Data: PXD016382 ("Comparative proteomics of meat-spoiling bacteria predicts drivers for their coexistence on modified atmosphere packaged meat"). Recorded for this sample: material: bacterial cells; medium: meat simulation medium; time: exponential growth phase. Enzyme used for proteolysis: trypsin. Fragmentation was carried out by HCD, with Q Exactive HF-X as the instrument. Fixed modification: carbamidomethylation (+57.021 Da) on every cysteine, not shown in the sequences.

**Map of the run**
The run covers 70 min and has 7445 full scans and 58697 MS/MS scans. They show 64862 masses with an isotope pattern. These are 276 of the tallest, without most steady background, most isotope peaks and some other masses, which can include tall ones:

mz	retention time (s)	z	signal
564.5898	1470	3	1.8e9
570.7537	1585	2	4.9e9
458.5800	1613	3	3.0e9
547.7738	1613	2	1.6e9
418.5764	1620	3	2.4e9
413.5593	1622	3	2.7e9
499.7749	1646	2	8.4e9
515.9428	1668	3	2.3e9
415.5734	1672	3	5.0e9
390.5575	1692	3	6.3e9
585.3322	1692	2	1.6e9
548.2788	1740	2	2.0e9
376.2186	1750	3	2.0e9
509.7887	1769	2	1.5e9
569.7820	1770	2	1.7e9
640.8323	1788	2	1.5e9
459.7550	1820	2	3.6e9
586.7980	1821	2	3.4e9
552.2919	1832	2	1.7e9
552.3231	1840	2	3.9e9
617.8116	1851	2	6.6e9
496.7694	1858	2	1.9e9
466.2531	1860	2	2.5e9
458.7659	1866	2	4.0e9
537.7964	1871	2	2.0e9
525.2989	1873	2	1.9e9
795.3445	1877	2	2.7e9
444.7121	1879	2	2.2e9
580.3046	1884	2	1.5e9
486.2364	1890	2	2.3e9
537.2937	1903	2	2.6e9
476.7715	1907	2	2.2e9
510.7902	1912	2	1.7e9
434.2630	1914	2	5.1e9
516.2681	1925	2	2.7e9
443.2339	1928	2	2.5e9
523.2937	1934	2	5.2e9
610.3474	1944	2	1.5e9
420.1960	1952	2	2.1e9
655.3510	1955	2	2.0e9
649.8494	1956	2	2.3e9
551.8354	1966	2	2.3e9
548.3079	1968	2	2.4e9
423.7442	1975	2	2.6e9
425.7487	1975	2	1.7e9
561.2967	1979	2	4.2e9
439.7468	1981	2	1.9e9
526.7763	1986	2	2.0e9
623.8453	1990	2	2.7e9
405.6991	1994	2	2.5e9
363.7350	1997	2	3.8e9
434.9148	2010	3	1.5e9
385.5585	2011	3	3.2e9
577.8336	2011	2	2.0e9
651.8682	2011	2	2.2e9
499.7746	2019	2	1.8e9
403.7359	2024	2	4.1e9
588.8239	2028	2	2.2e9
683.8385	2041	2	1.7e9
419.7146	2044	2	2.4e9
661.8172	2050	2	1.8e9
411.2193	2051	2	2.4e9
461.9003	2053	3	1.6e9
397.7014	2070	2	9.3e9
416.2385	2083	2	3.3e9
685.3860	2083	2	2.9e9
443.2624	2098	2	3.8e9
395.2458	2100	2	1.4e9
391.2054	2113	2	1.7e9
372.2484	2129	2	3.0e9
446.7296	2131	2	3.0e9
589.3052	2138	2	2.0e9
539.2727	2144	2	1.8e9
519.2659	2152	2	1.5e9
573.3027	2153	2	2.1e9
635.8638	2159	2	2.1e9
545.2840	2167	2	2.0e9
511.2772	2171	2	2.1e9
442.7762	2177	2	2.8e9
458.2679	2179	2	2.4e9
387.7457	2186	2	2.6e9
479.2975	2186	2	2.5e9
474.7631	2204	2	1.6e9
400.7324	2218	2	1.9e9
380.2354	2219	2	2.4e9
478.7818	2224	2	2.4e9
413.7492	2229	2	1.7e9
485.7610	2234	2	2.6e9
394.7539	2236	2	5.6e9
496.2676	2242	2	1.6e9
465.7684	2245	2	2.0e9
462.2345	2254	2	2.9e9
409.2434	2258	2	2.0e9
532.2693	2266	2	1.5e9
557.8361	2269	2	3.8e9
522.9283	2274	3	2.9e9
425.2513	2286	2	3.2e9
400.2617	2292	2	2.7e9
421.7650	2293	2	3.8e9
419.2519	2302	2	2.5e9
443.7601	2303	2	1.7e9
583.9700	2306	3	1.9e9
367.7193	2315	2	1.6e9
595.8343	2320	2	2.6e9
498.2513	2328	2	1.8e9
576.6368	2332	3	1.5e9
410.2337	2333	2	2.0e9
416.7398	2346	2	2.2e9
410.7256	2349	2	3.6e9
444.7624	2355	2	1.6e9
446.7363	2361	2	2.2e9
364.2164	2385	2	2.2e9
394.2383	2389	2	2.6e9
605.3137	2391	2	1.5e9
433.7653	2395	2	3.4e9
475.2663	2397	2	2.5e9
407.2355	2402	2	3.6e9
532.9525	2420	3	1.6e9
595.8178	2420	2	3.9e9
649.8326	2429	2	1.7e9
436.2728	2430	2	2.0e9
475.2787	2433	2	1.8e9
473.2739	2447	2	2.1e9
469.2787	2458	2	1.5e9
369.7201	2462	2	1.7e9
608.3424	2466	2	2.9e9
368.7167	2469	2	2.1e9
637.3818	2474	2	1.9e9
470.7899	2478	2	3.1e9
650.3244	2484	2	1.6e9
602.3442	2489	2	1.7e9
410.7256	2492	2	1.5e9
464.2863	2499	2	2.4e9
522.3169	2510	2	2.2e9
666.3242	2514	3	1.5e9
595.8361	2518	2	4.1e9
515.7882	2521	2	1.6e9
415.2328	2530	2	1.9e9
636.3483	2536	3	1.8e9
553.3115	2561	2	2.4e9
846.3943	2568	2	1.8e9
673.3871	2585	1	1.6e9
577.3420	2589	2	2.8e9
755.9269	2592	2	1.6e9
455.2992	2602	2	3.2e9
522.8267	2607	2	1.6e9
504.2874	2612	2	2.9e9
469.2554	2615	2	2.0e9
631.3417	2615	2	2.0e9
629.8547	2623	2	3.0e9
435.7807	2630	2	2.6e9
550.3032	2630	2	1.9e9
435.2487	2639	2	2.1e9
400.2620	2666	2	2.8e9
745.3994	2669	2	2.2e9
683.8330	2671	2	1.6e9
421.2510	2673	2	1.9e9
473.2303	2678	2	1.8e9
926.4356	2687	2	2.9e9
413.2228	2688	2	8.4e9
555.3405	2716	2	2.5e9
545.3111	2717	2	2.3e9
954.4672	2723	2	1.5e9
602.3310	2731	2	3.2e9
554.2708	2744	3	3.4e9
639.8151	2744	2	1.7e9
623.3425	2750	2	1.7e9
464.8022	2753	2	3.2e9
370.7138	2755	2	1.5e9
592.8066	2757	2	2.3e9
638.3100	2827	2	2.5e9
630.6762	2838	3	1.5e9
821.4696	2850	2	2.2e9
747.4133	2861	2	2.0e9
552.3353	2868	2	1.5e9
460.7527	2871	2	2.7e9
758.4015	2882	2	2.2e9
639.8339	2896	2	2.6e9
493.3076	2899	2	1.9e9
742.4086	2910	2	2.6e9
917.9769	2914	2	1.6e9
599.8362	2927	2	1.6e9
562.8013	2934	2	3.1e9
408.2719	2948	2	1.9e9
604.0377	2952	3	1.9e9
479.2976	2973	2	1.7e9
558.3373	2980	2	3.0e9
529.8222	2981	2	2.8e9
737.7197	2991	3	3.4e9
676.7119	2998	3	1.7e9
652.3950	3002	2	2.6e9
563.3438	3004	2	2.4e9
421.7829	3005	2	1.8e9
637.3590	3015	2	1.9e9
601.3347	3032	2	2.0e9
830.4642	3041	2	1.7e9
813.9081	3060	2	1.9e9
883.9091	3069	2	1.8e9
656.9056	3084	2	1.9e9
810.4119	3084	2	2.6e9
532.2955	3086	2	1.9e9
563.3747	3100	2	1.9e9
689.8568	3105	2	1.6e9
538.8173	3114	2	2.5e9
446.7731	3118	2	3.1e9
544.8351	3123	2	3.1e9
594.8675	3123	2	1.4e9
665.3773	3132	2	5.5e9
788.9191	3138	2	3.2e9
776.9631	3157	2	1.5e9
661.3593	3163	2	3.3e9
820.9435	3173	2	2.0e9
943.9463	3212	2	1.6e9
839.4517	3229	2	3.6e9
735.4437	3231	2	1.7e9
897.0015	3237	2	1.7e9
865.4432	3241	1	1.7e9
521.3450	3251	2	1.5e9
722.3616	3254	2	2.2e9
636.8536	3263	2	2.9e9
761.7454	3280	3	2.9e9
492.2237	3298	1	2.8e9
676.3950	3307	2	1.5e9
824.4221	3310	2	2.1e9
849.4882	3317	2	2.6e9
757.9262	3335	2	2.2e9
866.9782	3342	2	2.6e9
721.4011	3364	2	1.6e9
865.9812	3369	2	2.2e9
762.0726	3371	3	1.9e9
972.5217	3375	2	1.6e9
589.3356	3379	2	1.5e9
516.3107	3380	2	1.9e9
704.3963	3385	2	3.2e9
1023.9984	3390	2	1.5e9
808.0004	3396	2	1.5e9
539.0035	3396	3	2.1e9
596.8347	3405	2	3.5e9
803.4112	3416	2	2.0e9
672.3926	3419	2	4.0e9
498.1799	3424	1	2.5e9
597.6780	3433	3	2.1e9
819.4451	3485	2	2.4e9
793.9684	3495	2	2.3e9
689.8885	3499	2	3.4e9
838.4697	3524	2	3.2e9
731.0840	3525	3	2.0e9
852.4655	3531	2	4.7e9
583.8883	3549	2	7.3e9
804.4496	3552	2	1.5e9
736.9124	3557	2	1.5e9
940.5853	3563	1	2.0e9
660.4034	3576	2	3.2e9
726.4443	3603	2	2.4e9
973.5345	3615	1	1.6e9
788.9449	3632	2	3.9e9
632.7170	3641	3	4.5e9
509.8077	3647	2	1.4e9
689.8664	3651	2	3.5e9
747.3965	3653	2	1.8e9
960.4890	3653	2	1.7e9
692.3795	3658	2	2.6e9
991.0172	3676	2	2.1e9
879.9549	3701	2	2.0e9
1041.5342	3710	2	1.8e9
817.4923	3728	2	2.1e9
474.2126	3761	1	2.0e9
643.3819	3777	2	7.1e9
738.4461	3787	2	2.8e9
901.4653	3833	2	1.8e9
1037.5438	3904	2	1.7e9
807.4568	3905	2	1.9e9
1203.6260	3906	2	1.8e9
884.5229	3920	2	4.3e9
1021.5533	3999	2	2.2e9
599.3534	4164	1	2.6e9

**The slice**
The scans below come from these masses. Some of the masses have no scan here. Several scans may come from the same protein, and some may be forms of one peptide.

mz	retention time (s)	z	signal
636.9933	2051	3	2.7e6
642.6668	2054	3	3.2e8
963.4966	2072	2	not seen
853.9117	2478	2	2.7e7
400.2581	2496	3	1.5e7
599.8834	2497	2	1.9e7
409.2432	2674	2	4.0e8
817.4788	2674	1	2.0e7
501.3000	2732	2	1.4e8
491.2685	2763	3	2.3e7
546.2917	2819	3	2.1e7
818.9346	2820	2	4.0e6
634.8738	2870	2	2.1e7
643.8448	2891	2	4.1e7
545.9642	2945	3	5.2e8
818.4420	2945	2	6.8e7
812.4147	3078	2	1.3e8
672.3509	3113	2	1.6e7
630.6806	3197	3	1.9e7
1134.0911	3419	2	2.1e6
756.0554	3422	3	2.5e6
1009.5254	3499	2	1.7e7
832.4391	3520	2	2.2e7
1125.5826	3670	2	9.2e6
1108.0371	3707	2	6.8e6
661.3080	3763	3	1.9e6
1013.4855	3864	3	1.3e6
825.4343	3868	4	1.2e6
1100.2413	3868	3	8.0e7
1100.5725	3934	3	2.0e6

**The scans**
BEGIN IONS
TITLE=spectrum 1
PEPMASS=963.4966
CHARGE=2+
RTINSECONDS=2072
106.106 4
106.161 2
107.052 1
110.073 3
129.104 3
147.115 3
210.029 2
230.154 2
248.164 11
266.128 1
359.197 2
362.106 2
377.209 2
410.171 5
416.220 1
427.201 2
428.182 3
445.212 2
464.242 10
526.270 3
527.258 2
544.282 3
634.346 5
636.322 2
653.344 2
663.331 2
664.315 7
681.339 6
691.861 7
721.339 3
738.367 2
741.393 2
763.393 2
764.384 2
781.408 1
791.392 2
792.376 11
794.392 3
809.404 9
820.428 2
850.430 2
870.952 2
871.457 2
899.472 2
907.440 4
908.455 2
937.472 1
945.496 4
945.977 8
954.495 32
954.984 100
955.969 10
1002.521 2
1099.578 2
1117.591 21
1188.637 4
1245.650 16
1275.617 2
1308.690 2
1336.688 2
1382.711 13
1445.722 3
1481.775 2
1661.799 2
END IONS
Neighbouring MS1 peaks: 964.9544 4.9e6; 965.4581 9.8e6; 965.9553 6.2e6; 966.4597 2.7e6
Assignment: QGTSAVHGAPLGSEGISETK, 0.99
From: Transketolase (tkt, A0A1D2K664)
Matched peaks: 110.073 immonium H, 129.104 y1-H2O+, 147.115 y1+, 230.154 y2-H2O+, 248.164 y2+, 266.128 HGA internal, 359.197 y3-H2O+, 377.209 y3+, 427.201 b5-H2O+, 428.182 b5-NH3+, 445.212 b5+, 464.242 y4+, 526.270 b6-H2O+, 527.258 b6-NH3+, 544.282 b6+, 634.346 y6+, 653.344 a7+, 663.331 b7-H2O+, 664.315 b7-NH3+, 681.339 b7+, 691.861 y14++, 721.339 b8-NH3+, 738.367 b8+, 741.393 y15++, 763.393 y7+, 781.408 a9+, 791.392 b9-H2O+, 792.376 b9-NH3+, 809.404 b9+, 820.428 y17++, 850.430 y8+, 870.952 y18++, 871.457 y18++ iso1, 899.472 y19++, 907.440 y9+, 954.495 parent-H2O++, 954.984 parent-NH3++, 1002.521 y10-H2O+, 1099.578 y11-H2O+, 1117.591 y11+, 1188.637 y12+, 1245.650 y13+, 1275.617 b14-NH3+, 1382.711 y14+, 1445.722 b16-NH3+, 1481.775 y15+, 1661.799 b18-NH3+

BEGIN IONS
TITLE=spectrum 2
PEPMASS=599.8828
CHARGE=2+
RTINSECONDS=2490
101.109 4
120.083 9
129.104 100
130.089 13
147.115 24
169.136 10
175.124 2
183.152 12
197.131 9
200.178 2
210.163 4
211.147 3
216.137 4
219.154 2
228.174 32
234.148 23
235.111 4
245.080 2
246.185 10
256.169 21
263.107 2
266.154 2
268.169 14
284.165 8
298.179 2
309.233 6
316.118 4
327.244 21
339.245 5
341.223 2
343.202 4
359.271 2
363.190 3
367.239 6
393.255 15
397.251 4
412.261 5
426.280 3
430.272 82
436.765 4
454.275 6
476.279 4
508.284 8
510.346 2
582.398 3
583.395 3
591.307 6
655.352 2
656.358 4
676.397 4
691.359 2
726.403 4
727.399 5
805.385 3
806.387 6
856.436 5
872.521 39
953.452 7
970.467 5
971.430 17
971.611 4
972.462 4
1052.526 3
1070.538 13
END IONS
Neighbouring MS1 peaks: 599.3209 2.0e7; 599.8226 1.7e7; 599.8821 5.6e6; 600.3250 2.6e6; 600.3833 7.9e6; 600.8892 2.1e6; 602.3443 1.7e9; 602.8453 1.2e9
Assignment: VKVPVTVLTDK, 0.99
From: Peptidase S41 (CNY62_11025, A0A291KJA8)
Matched peaks: 101.109 immonium K, 129.104 y1-H2O+, 130.089 y1-NH3+, 147.115 y1+, 200.178 a2+, 210.163 b2-H2O+, 211.147 b2-NH3+, 228.174 b2+, 298.179 PVT internal, 309.233 b3-H2O+, 327.244 b3+, 363.190 y3+, 397.251 VPVT internal, 436.765 y8++, 476.279 y4+, 676.397 y6+, 872.521 y8+

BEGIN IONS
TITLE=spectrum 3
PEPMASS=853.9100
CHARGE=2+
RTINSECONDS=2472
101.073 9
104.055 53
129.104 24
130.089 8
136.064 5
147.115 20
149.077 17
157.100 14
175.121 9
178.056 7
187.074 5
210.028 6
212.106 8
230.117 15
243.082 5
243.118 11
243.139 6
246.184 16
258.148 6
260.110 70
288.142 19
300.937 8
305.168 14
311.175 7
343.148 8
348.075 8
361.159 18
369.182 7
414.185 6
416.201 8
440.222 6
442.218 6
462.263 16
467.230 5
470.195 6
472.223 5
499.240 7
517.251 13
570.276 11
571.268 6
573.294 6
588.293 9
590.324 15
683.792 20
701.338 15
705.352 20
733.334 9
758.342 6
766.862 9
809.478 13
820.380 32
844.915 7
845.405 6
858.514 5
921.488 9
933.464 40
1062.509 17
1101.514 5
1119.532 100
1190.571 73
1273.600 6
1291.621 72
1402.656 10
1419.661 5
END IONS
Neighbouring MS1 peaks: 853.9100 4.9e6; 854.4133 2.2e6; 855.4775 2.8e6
Assignment: GVMQTAGELDDQSEVK, 0.99
From: Peptidase S41 (CNY62_11025, A0A291KJA8)
Matched peaks: 101.073 immonium Q, 104.055 immonium M, 129.104 a2+, 130.089 y1-NH3+, 147.115 y1+, 157.100 b2+, 187.074 GE internal, 212.106 QT-H2O internal, 230.117 QT internal, 243.139 EL internal, 246.184 y2+, 260.110 MQ internal, 288.142 b3+, 343.148 MQT-H2O internal, 361.159 MQT internal, 416.201 b4+, 462.263 y4+, 499.240 b5-H2O+, 517.251 b5+, 570.276 b6-H2O+, 571.268 b6-NH3+, 573.294 y5-NH3+, 588.293 b6+, 590.324 y5+, 701.338 y13-H2O++, 705.352 y6+, 766.862 y14-H2O++, 820.380 y7+, 845.405 parent-NH3++, 933.464 y8+, 1062.509 y9+, 1101.514 y10-H2O+, 1119.532 y10+, 1190.571 y11+, 1273.600 y12-H2O+, 1291.621 y12+, 1402.656 y13-NH3+

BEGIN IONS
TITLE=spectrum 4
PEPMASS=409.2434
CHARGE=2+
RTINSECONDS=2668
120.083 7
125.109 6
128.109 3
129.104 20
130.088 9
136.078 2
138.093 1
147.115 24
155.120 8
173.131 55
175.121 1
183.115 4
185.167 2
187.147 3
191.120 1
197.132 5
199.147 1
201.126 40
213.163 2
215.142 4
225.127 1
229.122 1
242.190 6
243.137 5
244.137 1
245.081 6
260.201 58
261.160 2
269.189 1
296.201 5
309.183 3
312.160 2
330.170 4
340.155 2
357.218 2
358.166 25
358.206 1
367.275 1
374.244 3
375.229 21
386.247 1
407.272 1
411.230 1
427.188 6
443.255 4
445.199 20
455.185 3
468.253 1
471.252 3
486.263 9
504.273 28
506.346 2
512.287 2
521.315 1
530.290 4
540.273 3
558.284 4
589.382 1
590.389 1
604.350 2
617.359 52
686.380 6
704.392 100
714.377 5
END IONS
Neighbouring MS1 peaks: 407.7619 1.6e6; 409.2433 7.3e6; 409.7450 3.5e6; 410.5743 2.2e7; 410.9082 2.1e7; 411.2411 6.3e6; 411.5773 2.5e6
Assignment: LSIEDLK, 0.99
From: Transketolase (tkt, A0A1D2K664)
Matched peaks: 129.104 y1-H2O+, 130.088 y1-NH3+, 147.115 y1+, 173.131 a2+, 183.115 b2-H2O+, 201.126 b2+, 215.142 IE-CO internal, 225.127 IE-H2O internal, 229.122 DL internal, 242.190 y2-H2O+, 243.137 IE internal, 245.081 ED internal, 260.201 y2+, 296.201 b3-H2O+, 309.183 y5++, 312.160 SIE-H2O internal, 330.170 SIE internal, 340.155 IED-H2O internal, 357.218 y3-H2O+, 358.166 IED internal, 358.206 y3-NH3+, 375.229 y3+, 443.255 b4+, 445.199 SIED internal, 471.252 IEDL internal, 486.263 y4-H2O+, 504.273 y4+, 530.290 a5+, 540.273 b5-H2O+, 558.284 b5+, 617.359 y5+, 686.380 y6-H2O+, 704.392 y6+

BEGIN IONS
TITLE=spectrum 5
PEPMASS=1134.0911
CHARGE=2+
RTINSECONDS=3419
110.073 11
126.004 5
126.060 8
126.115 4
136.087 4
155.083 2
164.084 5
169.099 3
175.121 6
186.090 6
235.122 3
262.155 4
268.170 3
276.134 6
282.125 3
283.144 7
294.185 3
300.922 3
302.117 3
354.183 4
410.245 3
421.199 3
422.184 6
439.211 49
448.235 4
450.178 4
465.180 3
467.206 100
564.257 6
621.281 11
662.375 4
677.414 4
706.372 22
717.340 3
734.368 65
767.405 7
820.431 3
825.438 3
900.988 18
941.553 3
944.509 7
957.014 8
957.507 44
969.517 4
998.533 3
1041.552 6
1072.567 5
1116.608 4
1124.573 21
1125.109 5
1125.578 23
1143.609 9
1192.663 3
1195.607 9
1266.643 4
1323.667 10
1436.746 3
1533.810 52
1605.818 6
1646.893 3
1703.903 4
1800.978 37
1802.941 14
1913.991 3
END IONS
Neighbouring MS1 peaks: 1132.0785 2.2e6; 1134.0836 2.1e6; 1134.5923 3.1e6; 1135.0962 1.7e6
Assignment: ANSGHPGLPLGAAPMAYTLWSR, 0.99
From: Transketolase (tkt, A0A1D2K664)
Matched peaks: 110.073 immonium H, 155.083 PG internal, 169.099 AP internal, 175.121 y1+, 186.090 b2+, 235.122 HP internal, 262.155 y2+, 268.170 PGL internal, 282.125 SGH internal, 410.245 PLGAA internal, 439.211 a5+, 448.235 y3+, 450.178 b5-NH3+, 467.206 b5+, 564.257 b6+, 621.281 b7+, 662.375 y5+, 706.372 a8+, 717.340 b8-NH3+, 734.368 b8+, 767.405 y14++, 825.438 y6+, 900.988 y17++, 944.509 b10+, 969.517 y18++, 1041.552 y20++, 1072.567 b12+, 1124.573 y9+, 1125.578 parent-NH3++, 1143.609 b13+, 1195.607 y10+, 1266.643 y11+, 1323.667 y12+, 1436.746 y13+, 1533.810 y14+, 1605.818 b17+, 1646.893 y15+, 1703.903 y16+, 1800.978 y17+

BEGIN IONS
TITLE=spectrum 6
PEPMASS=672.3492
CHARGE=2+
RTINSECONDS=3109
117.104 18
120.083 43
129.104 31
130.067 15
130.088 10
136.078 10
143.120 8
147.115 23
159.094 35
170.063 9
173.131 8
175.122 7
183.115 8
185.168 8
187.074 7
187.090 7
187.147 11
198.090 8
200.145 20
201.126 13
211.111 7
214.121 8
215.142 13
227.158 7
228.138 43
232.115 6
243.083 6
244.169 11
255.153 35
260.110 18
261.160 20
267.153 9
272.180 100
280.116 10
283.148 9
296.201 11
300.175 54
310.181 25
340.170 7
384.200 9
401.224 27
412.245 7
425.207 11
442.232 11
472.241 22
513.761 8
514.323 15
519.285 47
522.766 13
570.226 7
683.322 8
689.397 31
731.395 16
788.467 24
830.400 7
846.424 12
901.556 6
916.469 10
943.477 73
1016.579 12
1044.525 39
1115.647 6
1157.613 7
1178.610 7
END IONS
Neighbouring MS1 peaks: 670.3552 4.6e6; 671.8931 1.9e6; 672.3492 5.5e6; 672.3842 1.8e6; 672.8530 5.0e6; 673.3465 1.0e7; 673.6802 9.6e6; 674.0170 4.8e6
Assignment: WLTPDGNWINK, 0.99
From: Peptidase S41 (CNY62_11025, A0A291KJA8)
Matched peaks: 129.104 y1-H2O+, 130.088 y1-NH3+, 147.115 y1+, 159.094 immonium W, 187.147 LT-CO internal, 215.142 LT internal, 261.160 y2+, 272.180 a2+, 300.175 b2+, 401.224 b3+, 472.241 y8++, 513.761 y9-H2O++, 522.766 y9++, 683.322 PDGNWI internal, 731.395 y6+, 846.424 y7+, 943.477 y8+, 1044.525 y9+, 1157.613 y10+
Probably mixed in: LNVDLVGIPTSSK [z=2] - 228.138 b2+, 519.285 y5+, 689.397 y7+, 788.467 y8+, 1016.579 y10+, 1115.647 y11+

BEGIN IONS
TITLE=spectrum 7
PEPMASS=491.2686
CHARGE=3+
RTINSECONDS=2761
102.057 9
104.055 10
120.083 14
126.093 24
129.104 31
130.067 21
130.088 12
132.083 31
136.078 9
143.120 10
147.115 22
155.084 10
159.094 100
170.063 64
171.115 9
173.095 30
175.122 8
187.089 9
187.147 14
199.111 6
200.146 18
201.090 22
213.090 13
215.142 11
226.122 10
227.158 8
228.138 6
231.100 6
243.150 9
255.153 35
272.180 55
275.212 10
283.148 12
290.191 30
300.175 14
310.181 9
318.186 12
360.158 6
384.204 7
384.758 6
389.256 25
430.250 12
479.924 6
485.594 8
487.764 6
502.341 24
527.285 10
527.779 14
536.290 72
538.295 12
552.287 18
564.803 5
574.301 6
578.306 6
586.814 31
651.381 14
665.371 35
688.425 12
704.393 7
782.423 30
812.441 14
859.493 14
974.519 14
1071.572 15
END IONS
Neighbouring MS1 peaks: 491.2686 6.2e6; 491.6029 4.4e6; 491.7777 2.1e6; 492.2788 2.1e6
Against scan 6, this peptide measures about 128.10 Da heavier. Shared peaks include scan 6's b2+ and y1+. Shifted by that mass, divided by the ion's charge: that scan's y2+ to 389.256 (y3+ here), y6+ to 859.493 (y7+ here), y7+ to 974.519 (y8+ here), y8+ to 1071.572 (y9+ here), y8++ to 536.290 (y9++ here).
Assignment: WLTPDGNWINKK, 0.99
From: Peptidase S41 (CNY62_11025, A0A291KJA8)
Matched peaks: 129.104 y1-H2O+, 130.088 y1-NH3+, 147.115 y1+, 159.094 immonium W, 171.115 TP-CO internal, 187.147 LT-CO internal, 199.111 TP internal, 213.090 PD internal, 215.142 LT internal, 228.138 IN internal, 243.150 NK internal, 272.180 a2+, 275.212 y2+, 300.175 b2+, 389.256 y3+, 430.250 y7++, 485.594 parent-NH3+++, 487.764 y8++, 502.341 y4+, 527.285 y9-H2O++, 527.779 y9-NH3++, 536.290 y9++, 578.306 y10-NH3++, 586.814 y10++, 688.425 y5+, 859.493 y7+, 974.519 y8+, 1071.572 y9+

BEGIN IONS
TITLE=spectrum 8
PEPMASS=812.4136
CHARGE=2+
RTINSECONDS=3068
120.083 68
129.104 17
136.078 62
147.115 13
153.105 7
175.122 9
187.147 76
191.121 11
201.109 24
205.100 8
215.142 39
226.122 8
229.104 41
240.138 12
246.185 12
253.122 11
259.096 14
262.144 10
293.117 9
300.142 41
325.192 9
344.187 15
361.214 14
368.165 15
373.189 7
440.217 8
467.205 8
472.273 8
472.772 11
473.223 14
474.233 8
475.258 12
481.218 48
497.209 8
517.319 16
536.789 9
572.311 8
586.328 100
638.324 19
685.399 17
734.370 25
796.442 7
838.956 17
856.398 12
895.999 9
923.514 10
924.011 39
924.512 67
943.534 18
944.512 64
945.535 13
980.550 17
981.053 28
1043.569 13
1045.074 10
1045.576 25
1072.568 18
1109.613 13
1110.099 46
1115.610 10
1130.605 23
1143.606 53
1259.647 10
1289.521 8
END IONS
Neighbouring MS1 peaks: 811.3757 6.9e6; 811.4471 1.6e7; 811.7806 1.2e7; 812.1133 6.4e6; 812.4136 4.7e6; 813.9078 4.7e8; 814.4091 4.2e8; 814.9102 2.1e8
Against scan 5, this peptide measures about 643.36 Da lighter. Shared peaks include that scan's b5+, b8+, b10+, b12+ and b13+. Moved by the same mass: scan 5's y9+ to 481.218 (y4+ here).
Assignment: ANSGHPGLPLGAAPMAY, 0.80; else anything else, 0.20
From: Transketolase (tkt, A0A1D2K664), if the peptide is right
Matched peaks: 136.078 immonium Y, 240.138 AAP internal, 253.122 y2+, 300.142 APM internal, 467.205 b5+, 481.218 y4+, 536.789 b12++, 572.311 b13++, 734.370 b8+, 944.512 b10+, 1072.568 b12+, 1115.610 a13+, 1143.606 b13+

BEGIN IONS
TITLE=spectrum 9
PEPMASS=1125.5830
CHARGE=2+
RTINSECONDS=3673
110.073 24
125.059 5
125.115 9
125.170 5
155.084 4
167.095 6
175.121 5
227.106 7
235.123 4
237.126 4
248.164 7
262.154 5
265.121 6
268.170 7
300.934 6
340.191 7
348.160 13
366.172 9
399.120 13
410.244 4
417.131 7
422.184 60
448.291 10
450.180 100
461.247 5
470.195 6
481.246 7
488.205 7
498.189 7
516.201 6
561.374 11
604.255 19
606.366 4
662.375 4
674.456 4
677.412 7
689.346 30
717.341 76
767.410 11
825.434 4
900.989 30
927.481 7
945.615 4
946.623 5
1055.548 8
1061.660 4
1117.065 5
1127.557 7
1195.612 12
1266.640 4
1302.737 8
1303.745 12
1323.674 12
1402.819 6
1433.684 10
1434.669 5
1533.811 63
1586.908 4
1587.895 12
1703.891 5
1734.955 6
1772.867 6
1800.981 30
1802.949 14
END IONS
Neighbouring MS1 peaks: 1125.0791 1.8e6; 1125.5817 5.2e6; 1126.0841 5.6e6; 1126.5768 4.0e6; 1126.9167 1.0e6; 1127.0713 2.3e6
Against scan 5, the neutral mass is about 17.02 Da lighter. The peaks in common include that scan's y6+, y10+, y11+, y12+, y14+, y14++, y17+ and y17++. Moved by the same mass: that scan's b5+ to 450.180, b7+ to 604.255, b8+ to 717.341, b10+ to 927.481, b12+ to 1055.548.
Assignment: AN[Ammonia-loss]SGHPGLPLGAAPMAYTLWSR, 0.70; else anything else, 0.30
From: Transketolase (tkt, A0A1D2K664), if the peptide is right
Matched peaks: 110.073 immonium H, 155.084 PG internal, 175.121 y1+, 235.123 HP internal, 237.126 YT-CO internal, 262.154 y2+, 265.121 YT internal, 268.170 PGL internal, 410.244 PLGAA internal, 422.184 a5+, 450.180 b5+, 604.255 b7+, 662.375 y5+, 689.346 a8+, 717.341 b8+, 767.410 y14++, 825.434 y6+, 900.989 y17++, 927.481 b10+, 1055.548 b12+, 1117.065 parent-NH3++, 1195.612 y10+, 1266.640 y11+, 1323.674 y12+, 1533.811 y14+, 1800.981 y17+

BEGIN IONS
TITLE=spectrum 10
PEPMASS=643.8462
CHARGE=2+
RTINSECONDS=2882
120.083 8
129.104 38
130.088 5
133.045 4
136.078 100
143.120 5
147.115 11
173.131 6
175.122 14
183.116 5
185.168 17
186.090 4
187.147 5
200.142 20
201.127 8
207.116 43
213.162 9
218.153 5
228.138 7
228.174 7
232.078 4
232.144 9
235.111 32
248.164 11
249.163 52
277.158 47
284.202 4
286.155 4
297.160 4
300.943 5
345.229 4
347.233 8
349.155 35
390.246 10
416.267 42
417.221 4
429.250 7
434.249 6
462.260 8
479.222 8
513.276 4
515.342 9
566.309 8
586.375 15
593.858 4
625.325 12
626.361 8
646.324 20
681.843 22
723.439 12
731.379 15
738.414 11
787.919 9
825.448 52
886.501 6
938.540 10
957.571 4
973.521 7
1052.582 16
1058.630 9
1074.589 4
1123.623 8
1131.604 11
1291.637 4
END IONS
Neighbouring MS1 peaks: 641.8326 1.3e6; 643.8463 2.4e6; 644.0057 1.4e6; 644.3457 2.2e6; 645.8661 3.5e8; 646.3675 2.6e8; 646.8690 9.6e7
Assignment: YANISLYDVTK, 0.99
From: Peptidase S41 (CNY62_11025, A0A291KJA8)
Matched peaks: 129.104 y1-H2O+, 130.088 y1-NH3+, 136.078 immonium Y, 147.115 y1+, 207.116 a2+, 235.111 b2+, 248.164 y2+, 347.233 y3+, 349.155 b3+, 462.260 y4+, 479.222 SLYD internal, 625.325 y5+, 738.414 y6+, 825.448 y7+, 938.540 y8+, 1052.582 y9+, 1123.623 y10+

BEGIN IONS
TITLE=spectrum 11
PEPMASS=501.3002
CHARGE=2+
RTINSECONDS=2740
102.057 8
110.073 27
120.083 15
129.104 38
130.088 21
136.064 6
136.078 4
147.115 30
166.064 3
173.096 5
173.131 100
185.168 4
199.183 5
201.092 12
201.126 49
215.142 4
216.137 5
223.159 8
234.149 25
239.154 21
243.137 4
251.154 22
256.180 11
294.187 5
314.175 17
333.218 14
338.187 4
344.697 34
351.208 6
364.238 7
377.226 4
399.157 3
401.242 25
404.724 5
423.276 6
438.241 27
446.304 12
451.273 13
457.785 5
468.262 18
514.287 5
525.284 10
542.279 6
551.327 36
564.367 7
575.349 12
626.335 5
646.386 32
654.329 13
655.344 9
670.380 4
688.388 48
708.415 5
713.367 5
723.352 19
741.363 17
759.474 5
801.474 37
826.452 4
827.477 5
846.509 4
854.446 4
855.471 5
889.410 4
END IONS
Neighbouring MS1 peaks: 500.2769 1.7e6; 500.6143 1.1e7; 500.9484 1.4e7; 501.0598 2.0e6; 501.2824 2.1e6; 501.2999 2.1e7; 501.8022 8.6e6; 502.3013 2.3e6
Assignment: SLLHLSGFK, 0.99
From: Transketolase (tkt, A0A1D2K664)
Matched peaks: 110.073 immonium H, 120.083 immonium F, 129.104 y1-H2O+, 130.088 y1-NH3+, 147.115 y1+, 173.131 a2+, 201.126 b2+, 223.159 LH-CO internal, 251.154 LH internal, 294.187 y2+, 338.187 HLS internal, 344.697 y6++, 351.208 y3+, 364.238 LLH internal, 401.242 y7++, 423.276 a4+, 438.241 y4+, 451.273 b4+, 457.785 y8++, 551.327 y5+, 670.380 y6-H2O+, 688.388 y6+, 708.415 b7+, 801.474 y7+

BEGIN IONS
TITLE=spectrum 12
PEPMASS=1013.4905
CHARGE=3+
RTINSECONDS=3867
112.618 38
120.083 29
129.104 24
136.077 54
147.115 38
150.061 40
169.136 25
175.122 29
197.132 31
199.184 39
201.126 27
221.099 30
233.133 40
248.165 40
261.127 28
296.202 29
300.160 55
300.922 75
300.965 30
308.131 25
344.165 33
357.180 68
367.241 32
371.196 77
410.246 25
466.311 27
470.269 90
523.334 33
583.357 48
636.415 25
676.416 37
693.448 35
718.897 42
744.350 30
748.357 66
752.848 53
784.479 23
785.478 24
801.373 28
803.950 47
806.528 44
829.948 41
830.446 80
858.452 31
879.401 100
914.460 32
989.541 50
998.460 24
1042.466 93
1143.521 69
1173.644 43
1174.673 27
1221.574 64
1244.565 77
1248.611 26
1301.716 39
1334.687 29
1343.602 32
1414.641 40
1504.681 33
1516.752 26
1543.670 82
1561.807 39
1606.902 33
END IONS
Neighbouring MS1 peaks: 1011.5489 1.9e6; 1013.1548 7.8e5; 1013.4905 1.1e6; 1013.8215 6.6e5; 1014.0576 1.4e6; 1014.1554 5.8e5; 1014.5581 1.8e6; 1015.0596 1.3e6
Assignment: LIDGAISGM[Oxidation]LDSLDDPYTTYMNQEETK with an M+2 precursor, 0.90
From: Peptidase S41 (CNY62_11025, A0A291KJA8)
Matched peaks: 129.104 y1-H2O+, 136.077 immonium Y, 147.115 y1+, 199.184 a2+, 248.165 y2+, 357.180 IDGA internal, 470.269 b5+, 583.357 b6+, 748.357 y6+, 752.848 y12++, 879.401 y7+, 1042.466 y8+, 1143.521 y9+, 1244.565 y10+, 1504.681 y12+

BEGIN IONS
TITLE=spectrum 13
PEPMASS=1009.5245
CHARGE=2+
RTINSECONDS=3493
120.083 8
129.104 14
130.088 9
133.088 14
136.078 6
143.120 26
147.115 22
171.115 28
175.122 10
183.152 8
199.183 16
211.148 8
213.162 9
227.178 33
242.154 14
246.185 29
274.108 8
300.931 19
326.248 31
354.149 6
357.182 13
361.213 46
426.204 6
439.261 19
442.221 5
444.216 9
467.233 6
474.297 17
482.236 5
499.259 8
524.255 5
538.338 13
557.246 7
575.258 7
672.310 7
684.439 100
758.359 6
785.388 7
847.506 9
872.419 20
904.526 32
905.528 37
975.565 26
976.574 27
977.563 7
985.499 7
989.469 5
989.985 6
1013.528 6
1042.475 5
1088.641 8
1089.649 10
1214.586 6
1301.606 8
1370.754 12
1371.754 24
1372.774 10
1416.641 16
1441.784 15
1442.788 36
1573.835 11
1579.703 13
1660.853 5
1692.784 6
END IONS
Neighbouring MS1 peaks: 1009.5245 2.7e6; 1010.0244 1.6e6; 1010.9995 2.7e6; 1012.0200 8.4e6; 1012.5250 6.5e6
Assignment: LIVLYDSNDISLDGD[Dehydrated]LDR, 0.30; else LIVLYDSNDISLDGDLD[Dehydrated]R, 0.30; else LIVLYDSNDISLD[Dehydrated]GDLDR, 0.30
Positional isomers that this scan does not fully resolve.
From: Transketolase (tkt, A0A1D2K664)
Matched peaks (best match): 136.078 immonium Y, 175.122 y1+, 199.183 a2+, 227.178 b2+, 326.248 b3+, 482.236 y4-H2O+, 672.310 y6+, 785.388 y7+, 872.419 y8+, 985.499 y9+, 1214.586 y11+, 1301.606 y12+, 1416.641 y13+, 1579.703 y14+, 1692.784 y15+

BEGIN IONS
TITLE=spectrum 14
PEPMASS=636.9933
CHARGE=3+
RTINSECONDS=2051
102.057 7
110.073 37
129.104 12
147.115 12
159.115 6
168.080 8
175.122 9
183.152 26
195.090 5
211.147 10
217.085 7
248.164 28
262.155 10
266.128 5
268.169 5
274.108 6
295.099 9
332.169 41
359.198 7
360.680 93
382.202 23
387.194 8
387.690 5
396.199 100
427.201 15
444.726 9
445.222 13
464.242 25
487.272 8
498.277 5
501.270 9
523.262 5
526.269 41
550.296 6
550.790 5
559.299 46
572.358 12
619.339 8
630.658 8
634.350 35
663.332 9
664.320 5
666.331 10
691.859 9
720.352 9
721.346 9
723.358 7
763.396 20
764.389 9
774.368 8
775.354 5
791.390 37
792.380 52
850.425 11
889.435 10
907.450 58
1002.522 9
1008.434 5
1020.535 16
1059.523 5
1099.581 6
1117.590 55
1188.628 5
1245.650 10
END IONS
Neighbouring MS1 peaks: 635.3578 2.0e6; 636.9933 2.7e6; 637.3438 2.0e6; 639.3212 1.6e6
Relative to scan 1, the neutral mass is about 17.02 Da lighter. Shared peaks include scan 1's y6+, y7+, y8+, y9+, y11+, y12+, y13+ and y14++. Moved by the same mass: that scan's b7+ to 664.320, b9+ to 792.380.
Assignment: [Gln->pyro-Glu]-QGTSAVHGAPLGSEGISETK, 0.99
From: Transketolase (tkt, A0A1D2K664)
Matched peaks: 102.057 immonium E, 110.073 immonium H, 129.104 y1-H2O+, 147.115 y1+, 183.152 PL-CO internal, 195.090 HG internal, 211.147 PL internal, 217.085 SE internal, 248.164 y2+, 266.128 HGA internal, 268.169 PLG internal, 274.108 GSE internal, 359.198 y3-H2O+, 382.202 y7++, 387.194 LGSE internal, 387.690 b9-H2O++, 445.222 y9-H2O++, 464.242 y4+, 550.296 y11-H2O++, 550.790 y11-NH3++, 559.299 y11++, 634.350 y6+, 664.320 b7+, 691.859 y14++, 723.358 b16++, 763.396 y7+, 774.368 b9-H2O+, 775.354 b9-NH3+, 792.380 b9+, 850.425 y8+, 889.435 y9-H2O+, 907.450 y9+, 1002.522 y10-H2O+, 1020.535 y10+, 1099.581 y11-H2O+, 1117.590 y11+, 1188.628 y12+, 1245.650 y13+

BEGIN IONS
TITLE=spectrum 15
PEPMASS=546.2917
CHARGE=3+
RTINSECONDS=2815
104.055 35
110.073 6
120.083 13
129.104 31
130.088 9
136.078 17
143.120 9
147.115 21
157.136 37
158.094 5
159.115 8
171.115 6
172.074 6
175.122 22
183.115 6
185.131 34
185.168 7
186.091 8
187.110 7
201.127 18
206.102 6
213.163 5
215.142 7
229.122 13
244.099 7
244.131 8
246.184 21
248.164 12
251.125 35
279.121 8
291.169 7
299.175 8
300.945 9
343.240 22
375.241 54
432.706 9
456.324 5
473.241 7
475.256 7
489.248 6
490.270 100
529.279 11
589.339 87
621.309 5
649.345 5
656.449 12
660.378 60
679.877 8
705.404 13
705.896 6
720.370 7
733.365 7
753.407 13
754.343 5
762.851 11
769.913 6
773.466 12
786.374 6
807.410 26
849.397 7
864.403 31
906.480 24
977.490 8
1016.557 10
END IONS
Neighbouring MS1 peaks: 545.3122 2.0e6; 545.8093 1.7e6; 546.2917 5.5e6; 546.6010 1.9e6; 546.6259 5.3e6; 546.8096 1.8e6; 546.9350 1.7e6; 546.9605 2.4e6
Assignment: MFDKVDQLAVN[Deamidated]SIR, 0.99
From: Transketolase (tkt, A0A1D2K664)
Matched peaks: 104.055 immonium M, 120.083 immonium F, 143.120 AV-CO internal, 157.136 LA-CO internal, 158.094 y1-NH3+, 171.115 AV internal, 175.122 y1+, 183.115 SI-H2O internal, 185.131 LA internal, 201.127 SI internal, 244.131 DK internal, 251.125 a2+, 279.121 b2+, 375.241 y3+, 432.706 b7++, 473.241 y4-NH3+, 489.248 b8++, 490.270 y4+, 589.339 y5+, 660.378 y6+, 679.877 y12++, 753.407 y13++, 773.466 y7+, 864.403 b7+, 977.490 b8+, 1016.557 y9+

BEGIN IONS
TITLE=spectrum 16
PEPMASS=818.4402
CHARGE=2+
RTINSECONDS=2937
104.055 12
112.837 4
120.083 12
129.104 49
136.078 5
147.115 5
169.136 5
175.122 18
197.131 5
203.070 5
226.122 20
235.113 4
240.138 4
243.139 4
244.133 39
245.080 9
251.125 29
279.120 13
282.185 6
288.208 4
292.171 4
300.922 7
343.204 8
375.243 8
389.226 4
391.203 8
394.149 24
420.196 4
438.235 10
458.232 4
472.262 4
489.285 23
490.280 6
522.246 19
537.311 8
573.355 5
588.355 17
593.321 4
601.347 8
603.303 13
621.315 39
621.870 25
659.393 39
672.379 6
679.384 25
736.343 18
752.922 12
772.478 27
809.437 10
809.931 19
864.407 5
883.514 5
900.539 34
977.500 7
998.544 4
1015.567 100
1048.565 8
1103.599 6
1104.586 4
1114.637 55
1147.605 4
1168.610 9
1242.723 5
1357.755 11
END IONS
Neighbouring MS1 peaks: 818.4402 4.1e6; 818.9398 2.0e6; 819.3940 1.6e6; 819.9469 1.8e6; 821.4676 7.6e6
Compared with scan 15, this peptide measures about 0.99 Da lighter. Recurring here: that scan's b2+, b7+, y1+ and y3+. Shifted by that mass: that scan's y4+ to 489.285, y5+ to 588.355, y6+ to 659.393, y7+ to 772.478, y9+ to 1015.567.
Assignment: MFDKVDQLAVNSIR, 0.99
From: Transketolase (tkt, A0A1D2K664)
Matched peaks: 104.055 immonium M, 120.083 immonium F, 175.122 y1+, 244.133 DK internal, 251.125 a2+, 279.120 b2+, 288.208 y2+, 343.204 DKV internal, 375.243 y3+, 391.203 FDK internal, 394.149 b3+, 458.232 DKVD internal, 472.262 y4-NH3+, 489.285 y4+, 522.246 b4+, 588.355 y5+, 593.321 a5+, 603.303 b5-H2O+, 621.315 b5+, 621.870 y11++, 659.393 y6+, 679.384 y12++, 736.343 b6+, 752.922 y13++, 772.478 y7+, 809.437 parent-H2O++, 809.931 parent-NH3++, 864.407 b7+, 883.514 y8-NH3+, 900.539 y8+, 998.544 y9-NH3+, 1015.567 y9+, 1114.637 y10+, 1147.605 b10+, 1242.723 y11+, 1357.755 y12+

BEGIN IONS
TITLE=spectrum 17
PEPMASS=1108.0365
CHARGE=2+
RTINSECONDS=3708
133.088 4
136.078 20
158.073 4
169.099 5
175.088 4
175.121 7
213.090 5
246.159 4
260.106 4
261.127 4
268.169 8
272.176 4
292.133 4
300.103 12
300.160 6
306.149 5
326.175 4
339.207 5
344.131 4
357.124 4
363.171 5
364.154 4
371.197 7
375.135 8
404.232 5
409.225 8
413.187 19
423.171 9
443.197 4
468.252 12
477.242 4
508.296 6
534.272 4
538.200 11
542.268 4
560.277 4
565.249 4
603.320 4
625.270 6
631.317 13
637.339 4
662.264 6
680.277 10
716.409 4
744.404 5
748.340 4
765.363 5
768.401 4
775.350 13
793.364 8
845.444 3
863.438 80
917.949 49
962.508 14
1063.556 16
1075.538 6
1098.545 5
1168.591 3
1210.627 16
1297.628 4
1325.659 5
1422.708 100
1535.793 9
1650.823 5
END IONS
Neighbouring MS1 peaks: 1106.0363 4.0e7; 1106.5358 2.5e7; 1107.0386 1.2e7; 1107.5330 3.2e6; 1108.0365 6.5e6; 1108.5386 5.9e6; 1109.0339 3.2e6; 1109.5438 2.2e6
Assignment: AAYGW[Oxidation]DLPDFTVPEEVYAR, 0.90
From: Transketolase (tkt, A0A1D2K664)
Matched peaks: 136.078 immonium Y, 175.121 y1+, 213.090 PD internal, 246.159 y2+, 260.106 GW[Oxidation] internal, 292.133 AYG internal, 306.149 b3+, 326.175 DLP internal, 363.171 b4+, 364.154 DFT internal, 375.135 GW[Oxidation]D internal, 409.225 y3+, 423.171 YGW[Oxidation] internal, 508.296 y4+, 538.200 YGW[Oxidation]D internal, 560.277 PDFTV internal, 565.249 b5+, 637.339 y5+, 662.264 b6-H2O+, 680.277 b6+, 765.363 a7+, 768.401 y13++, 775.350 b7-H2O+, 793.364 b7+, 863.438 y7+, 917.949 y15-H2O++, 962.508 y8+, 1063.556 y9+, 1210.627 y10+, 1325.659 y11+, 1422.708 y12+, 1535.793 y13+, 1650.823 y14+

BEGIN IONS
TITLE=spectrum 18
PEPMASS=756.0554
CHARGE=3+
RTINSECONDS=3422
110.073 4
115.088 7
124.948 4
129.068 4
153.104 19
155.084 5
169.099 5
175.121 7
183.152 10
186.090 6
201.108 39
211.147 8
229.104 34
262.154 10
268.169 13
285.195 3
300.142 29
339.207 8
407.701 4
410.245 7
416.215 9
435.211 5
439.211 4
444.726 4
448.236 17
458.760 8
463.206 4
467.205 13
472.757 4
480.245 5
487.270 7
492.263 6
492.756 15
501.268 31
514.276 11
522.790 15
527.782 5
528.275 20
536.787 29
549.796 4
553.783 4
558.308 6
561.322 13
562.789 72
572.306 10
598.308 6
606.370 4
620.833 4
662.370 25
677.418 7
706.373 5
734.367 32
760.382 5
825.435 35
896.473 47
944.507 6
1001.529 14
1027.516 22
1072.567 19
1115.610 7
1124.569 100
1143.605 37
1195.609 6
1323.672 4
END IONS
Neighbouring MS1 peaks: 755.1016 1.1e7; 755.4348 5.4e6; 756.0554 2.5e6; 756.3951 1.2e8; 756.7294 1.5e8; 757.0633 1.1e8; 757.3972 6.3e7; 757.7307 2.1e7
Assignment: no peptide assigned

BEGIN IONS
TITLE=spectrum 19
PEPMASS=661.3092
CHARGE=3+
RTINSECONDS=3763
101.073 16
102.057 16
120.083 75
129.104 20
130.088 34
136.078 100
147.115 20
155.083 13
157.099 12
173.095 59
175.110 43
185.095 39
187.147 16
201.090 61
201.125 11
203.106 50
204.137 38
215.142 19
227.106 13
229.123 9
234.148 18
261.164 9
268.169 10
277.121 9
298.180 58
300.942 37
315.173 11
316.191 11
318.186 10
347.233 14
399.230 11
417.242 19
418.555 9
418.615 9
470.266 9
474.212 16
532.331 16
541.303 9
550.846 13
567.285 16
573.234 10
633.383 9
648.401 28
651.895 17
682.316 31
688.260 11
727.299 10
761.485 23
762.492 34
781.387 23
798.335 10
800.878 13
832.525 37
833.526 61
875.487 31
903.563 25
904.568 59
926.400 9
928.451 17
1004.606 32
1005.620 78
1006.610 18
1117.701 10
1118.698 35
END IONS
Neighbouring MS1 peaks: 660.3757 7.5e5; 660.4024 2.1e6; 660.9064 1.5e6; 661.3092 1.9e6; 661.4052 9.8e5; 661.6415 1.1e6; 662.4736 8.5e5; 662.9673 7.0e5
Assignment: AEYPELAQQFVDSFEGK, carrying an aluminium ion in place of three protons (+23.958 Da) at an undetermined site, 0.90
From: Transketolase (tkt, A0A1D2K664)
Matched peaks: 101.073 immonium Q, 102.057 immonium E, 120.083 immonium F, 129.104 y1-H2O+, 130.088 y1-NH3+, 136.078 immonium Y, 147.115 y1+, 173.095 a2+, 201.090 b2+, 204.137 y2+, 315.173 y3-H2O+, 567.285 y5+, 682.316 y6+, 727.299 b6+, 781.387 y7+, 798.335 b7+, 800.878 y14-H2O++, 926.400 b8+, 928.451 y8+

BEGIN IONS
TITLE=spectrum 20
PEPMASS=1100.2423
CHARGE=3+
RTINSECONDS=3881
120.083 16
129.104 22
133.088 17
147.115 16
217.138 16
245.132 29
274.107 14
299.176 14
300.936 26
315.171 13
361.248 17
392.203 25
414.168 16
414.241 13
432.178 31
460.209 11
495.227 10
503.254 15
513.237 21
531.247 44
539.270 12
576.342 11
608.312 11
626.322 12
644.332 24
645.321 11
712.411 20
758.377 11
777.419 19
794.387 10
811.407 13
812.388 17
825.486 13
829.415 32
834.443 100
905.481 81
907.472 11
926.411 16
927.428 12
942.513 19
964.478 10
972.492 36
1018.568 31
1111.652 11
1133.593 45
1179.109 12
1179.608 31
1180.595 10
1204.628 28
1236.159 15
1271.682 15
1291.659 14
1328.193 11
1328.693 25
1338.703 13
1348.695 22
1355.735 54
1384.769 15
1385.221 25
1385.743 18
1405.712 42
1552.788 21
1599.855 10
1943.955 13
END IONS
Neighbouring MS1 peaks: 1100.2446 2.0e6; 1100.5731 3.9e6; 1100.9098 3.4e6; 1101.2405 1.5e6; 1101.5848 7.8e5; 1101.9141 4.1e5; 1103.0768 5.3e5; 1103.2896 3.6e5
Assignment: ASSGEVINAIADKVPFFFGGSADLAGSNNTTIK, 0.99
From: Transketolase (tkt, A0A1D2K664)
Matched peaks: 120.083 immonium F, 129.104 y1-H2O+, 147.115 y1+, 217.138 PF-CO internal, 245.132 PF internal, 274.107 SGE internal, 299.176 INA internal, 315.171 ADK internal, 361.248 y3+, 392.203 PFF internal, 414.168 b5-H2O+, 414.241 ADKV internal, 432.178 b5+, 503.254 a6+, 513.237 b6-H2O+, 531.247 b6+, 539.270 PFFF internal, 576.342 y5+, 626.322 b7-H2O+, 644.332 b7+, 758.377 b8+, 777.419 y7+, 811.407 b9-H2O+, 812.388 b9-NH3+, 829.415 b9+, 834.443 y8+, 905.481 y9+, 972.492 y19++, 1018.568 y10+, 1133.593 y11+, 1179.109 y23++, 1179.608 y23++ iso1, 1204.628 y12+, 1291.659 y13+, 1328.193 y26++, 1328.693 y26++ iso1, 1338.703 b14-NH3+, 1348.695 y14+, 1355.735 b14+, 1405.712 y15+, 1552.788 y16+, 1599.855 b16+

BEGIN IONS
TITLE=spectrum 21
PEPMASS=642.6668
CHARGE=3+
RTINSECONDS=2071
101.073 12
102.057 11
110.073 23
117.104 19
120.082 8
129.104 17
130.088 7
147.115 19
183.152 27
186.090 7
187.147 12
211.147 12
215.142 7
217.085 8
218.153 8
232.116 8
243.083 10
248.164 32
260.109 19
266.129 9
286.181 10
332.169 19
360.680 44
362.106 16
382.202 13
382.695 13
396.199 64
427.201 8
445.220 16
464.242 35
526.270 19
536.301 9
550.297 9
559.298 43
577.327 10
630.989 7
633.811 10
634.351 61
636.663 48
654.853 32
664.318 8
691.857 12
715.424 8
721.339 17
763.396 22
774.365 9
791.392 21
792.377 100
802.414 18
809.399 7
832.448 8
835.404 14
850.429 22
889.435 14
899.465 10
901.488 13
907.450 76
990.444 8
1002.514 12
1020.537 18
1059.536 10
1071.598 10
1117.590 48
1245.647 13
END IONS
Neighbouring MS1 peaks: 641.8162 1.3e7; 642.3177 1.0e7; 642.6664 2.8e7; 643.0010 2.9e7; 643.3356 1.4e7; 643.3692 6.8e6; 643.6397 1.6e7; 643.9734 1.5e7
The same neutral mass as scan 1, in a different charge state and at about the same time. Recurring here: scan 1's y6+, y7+, y8+, y9+, y11+, y13+, y14++ and y19++.
Assignment: QGTSAVHGAPLGSEGISETK, 0.99
From: Transketolase (tkt, A0A1D2K664)
Matched peaks: 101.073 a1+, 102.057 immonium E, 110.073 immonium H, 129.104 y1-H2O+, 130.088 y1-NH3+, 147.115 y1+, 183.152 PL-CO internal, 186.090 b2+, 211.147 PL internal, 217.085 SE internal, 248.164 y2+, 266.129 HGA internal, 332.169 b7-H2O++, 360.680 b8-H2O++, 382.202 y7++, 396.199 b9-H2O++, 427.201 b5-H2O+, 445.220 b10-NH3++, 464.242 y4+, 526.270 b6-H2O+, 550.297 y11-H2O++, 559.298 y11++, 577.327 y5+, 634.351 y6+, 636.663 parent-H2O+++, 664.318 b7-NH3+, 691.857 y14++, 721.339 b8-NH3+, 763.396 y7+, 791.392 b9-H2O+, 792.377 b9-NH3+, 809.399 b9+, 850.429 y8+, 889.435 y9-H2O+, 899.465 y19++, 907.450 y9+, 1002.514 b11-NH3+, 1020.537 y10+, 1059.536 b12-NH3+, 1117.590 y11+, 1245.647 y13+

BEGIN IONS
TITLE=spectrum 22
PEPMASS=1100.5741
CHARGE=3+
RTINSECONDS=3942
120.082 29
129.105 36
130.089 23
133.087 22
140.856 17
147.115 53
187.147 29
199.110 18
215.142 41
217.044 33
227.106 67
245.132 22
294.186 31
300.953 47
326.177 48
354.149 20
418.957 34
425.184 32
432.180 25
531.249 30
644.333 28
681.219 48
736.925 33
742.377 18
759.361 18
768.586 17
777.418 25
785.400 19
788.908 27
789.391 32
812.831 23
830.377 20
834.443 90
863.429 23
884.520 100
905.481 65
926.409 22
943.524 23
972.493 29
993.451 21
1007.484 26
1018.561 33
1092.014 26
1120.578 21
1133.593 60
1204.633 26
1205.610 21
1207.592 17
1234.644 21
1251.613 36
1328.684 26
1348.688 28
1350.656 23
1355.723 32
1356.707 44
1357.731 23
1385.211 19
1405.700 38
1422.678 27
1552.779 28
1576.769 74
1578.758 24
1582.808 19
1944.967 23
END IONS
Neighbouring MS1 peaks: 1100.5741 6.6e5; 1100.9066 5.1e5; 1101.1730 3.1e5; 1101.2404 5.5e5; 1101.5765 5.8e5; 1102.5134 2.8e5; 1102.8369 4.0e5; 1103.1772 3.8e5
Against scan 20, this peptide measures about 1.00 Da heavier. Recurring here: that scan's y9+, y10+, y11+, y12+, y14+, y15+, y16+ and y19++. Moved by the same mass, divided by the ion's charge: scan 20's b8+ to 759.361, b14+ to 1356.707, y26++ to 1328.684.
Assignment: ASSGEVIN[Deamidated]AIADKVPFFFGGSADLAGSNNTTIK, 0.95
From: Transketolase (tkt, A0A1D2K664)
Matched peaks: 120.082 immonium F, 129.105 y1-H2O+, 130.089 y1-NH3+, 147.115 y1+, 432.180 b5+, 531.249 b6+, 644.333 b7+, 759.361 b8+, 777.418 y7+, 834.443 y8+, 905.481 y9+, 972.493 y19++, 1018.561 y10+, 1133.593 y11+, 1204.633 y12+, 1328.684 y26++, 1348.688 y14+, 1356.707 b14+, 1385.211 y27++, 1405.700 y15+, 1552.779 y16+

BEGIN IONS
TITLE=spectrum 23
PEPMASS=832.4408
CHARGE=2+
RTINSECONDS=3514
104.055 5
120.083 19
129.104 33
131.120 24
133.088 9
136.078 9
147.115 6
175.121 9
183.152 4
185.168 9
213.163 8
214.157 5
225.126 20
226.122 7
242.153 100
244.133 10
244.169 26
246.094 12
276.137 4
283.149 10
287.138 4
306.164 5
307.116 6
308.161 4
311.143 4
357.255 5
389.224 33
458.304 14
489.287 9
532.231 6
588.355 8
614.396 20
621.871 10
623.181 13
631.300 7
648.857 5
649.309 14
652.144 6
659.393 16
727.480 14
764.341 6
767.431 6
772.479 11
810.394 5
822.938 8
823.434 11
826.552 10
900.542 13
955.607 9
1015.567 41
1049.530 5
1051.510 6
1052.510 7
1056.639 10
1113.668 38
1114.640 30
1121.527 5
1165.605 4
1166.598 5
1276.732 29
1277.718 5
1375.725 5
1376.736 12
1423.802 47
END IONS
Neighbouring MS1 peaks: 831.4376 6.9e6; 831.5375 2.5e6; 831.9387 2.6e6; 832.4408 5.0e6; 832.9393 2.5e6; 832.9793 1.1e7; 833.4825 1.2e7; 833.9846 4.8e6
Compared with scan 16, this peptide measures about 28.00 Da heavier. Shared peaks include that scan's y4+, y5+, y6+, y7+, y8+, y9+, y10+ and y11++. Shifted by that mass: scan 16's b2+ to 307.116, b5+ to 649.309, b6+ to 764.341.
Assignment: [Formyl]-MFDKVDQLAVNSIR, 0.85; else anything else, 0.15
From: Transketolase (tkt, A0A1D2K664)
Matched peaks: 104.055 immonium M, 120.083 immonium F, 175.121 y1+, 307.116 b2+, 489.287 y4+, 532.231 b4-H2O+, 588.355 y5+, 621.871 y11++, 631.300 b5-H2O+, 649.309 b5+, 659.393 y6+, 764.341 b6+, 772.479 y7+, 823.434 parent-H2O++, 900.542 y8+, 1015.567 y9+, 1114.640 y10+

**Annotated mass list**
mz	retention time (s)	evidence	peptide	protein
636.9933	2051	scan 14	[Gln->pyro-Glu]-QGTSAVHGAPLGSEGISETK	tkt
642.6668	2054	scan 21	QGTSAVHGAPLGSEGISETK	tkt
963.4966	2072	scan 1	QGTSAVHGAPLGSEGISETK	tkt
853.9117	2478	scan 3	GVMQTAGELDDQSEVK	Peptidase S41 (A0A291KJA8)
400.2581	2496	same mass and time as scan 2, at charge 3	VKVPVTVLTDK	Peptidase S41 (A0A291KJA8)
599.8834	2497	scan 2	VKVPVTVLTDK	Peptidase S41 (A0A291KJA8)
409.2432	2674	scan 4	LSIEDLK	tkt
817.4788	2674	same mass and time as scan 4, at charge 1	LSIEDLK	tkt
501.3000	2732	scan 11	SLLHLSGFK	tkt
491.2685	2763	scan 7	WLTPDGNWINKK	Peptidase S41 (A0A291KJA8)
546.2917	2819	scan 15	MFDKVDQLAVN[Deamidated]SIR	tkt
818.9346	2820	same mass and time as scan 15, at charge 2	MFDKVDQLAVN[Deamidated]SIR	tkt
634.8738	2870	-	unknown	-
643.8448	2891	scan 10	YANISLYDVTK	Peptidase S41 (A0A291KJA8)
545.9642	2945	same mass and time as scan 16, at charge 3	MFDKVDQLAVNSIR	tkt
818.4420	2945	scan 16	MFDKVDQLAVNSIR	tkt
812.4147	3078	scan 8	ANSGHPGLPLGAAPMAY (uncertain)	tkt, if the peptide is right
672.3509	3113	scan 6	WLTPDGNWINK	Peptidase S41 (A0A291KJA8)
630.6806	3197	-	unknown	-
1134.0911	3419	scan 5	ANSGHPGLPLGAAPMAYTLWSR	tkt
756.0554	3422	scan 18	unknown	-
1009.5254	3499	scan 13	LIVLYDSNDISLDGD[Dehydrated]LDR (site uncertain)	tkt
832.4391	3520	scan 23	[Formyl]-MFDKVDQLAVNSIR	tkt
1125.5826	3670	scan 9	AN[Ammonia-loss]SGHPGLPLGAAPMAYTLWSR (uncertain)	tkt, if the peptide is right
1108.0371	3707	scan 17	AAYGW[Oxidation]DLPDFTVPEEVYAR	tkt
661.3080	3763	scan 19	AEYPELAQQFVDSFEGK + an aluminium ion in place of three protons (+23.958 Da) (site open)	tkt
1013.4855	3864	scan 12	LIDGAISGM[Oxidation]LDSLDDPYTTYMNQEETK with an M+2 precursor	Peptidase S41 (A0A291KJA8)
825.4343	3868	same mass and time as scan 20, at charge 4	ASSGEVINAIADKVPFFFGGSADLAGSNNTTIK	tkt
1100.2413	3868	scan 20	ASSGEVINAIADKVPFFFGGSADLAGSNNTTIK	tkt
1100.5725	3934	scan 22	ASSGEVIN[Deamidated]AIADKVPFFFGGSADLAGSNNTTIK	tkt

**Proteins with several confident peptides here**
- Scans 1, 4, 5, 11, 13, 14, 15, 16, 17, 19, 20, 21, 22 and 23: 9 peptides of Transketolase (tkt, A0A1D2K664). These scans cover residues 1-14, 24-45, 75-90, 180-197, 256-294, 319-335 and 357-389 of its 663 residues. Scans 8 and 9 may belong here too.
- Scans 2, 3, 6, 7, 10 and 12: 6 peptides of Peptidase S41 (CNY62_11025, A0A291KJA8). These scans cover residues 51-77, 272-282, 312-327, 333-344 and 357-367 of its 458 residues.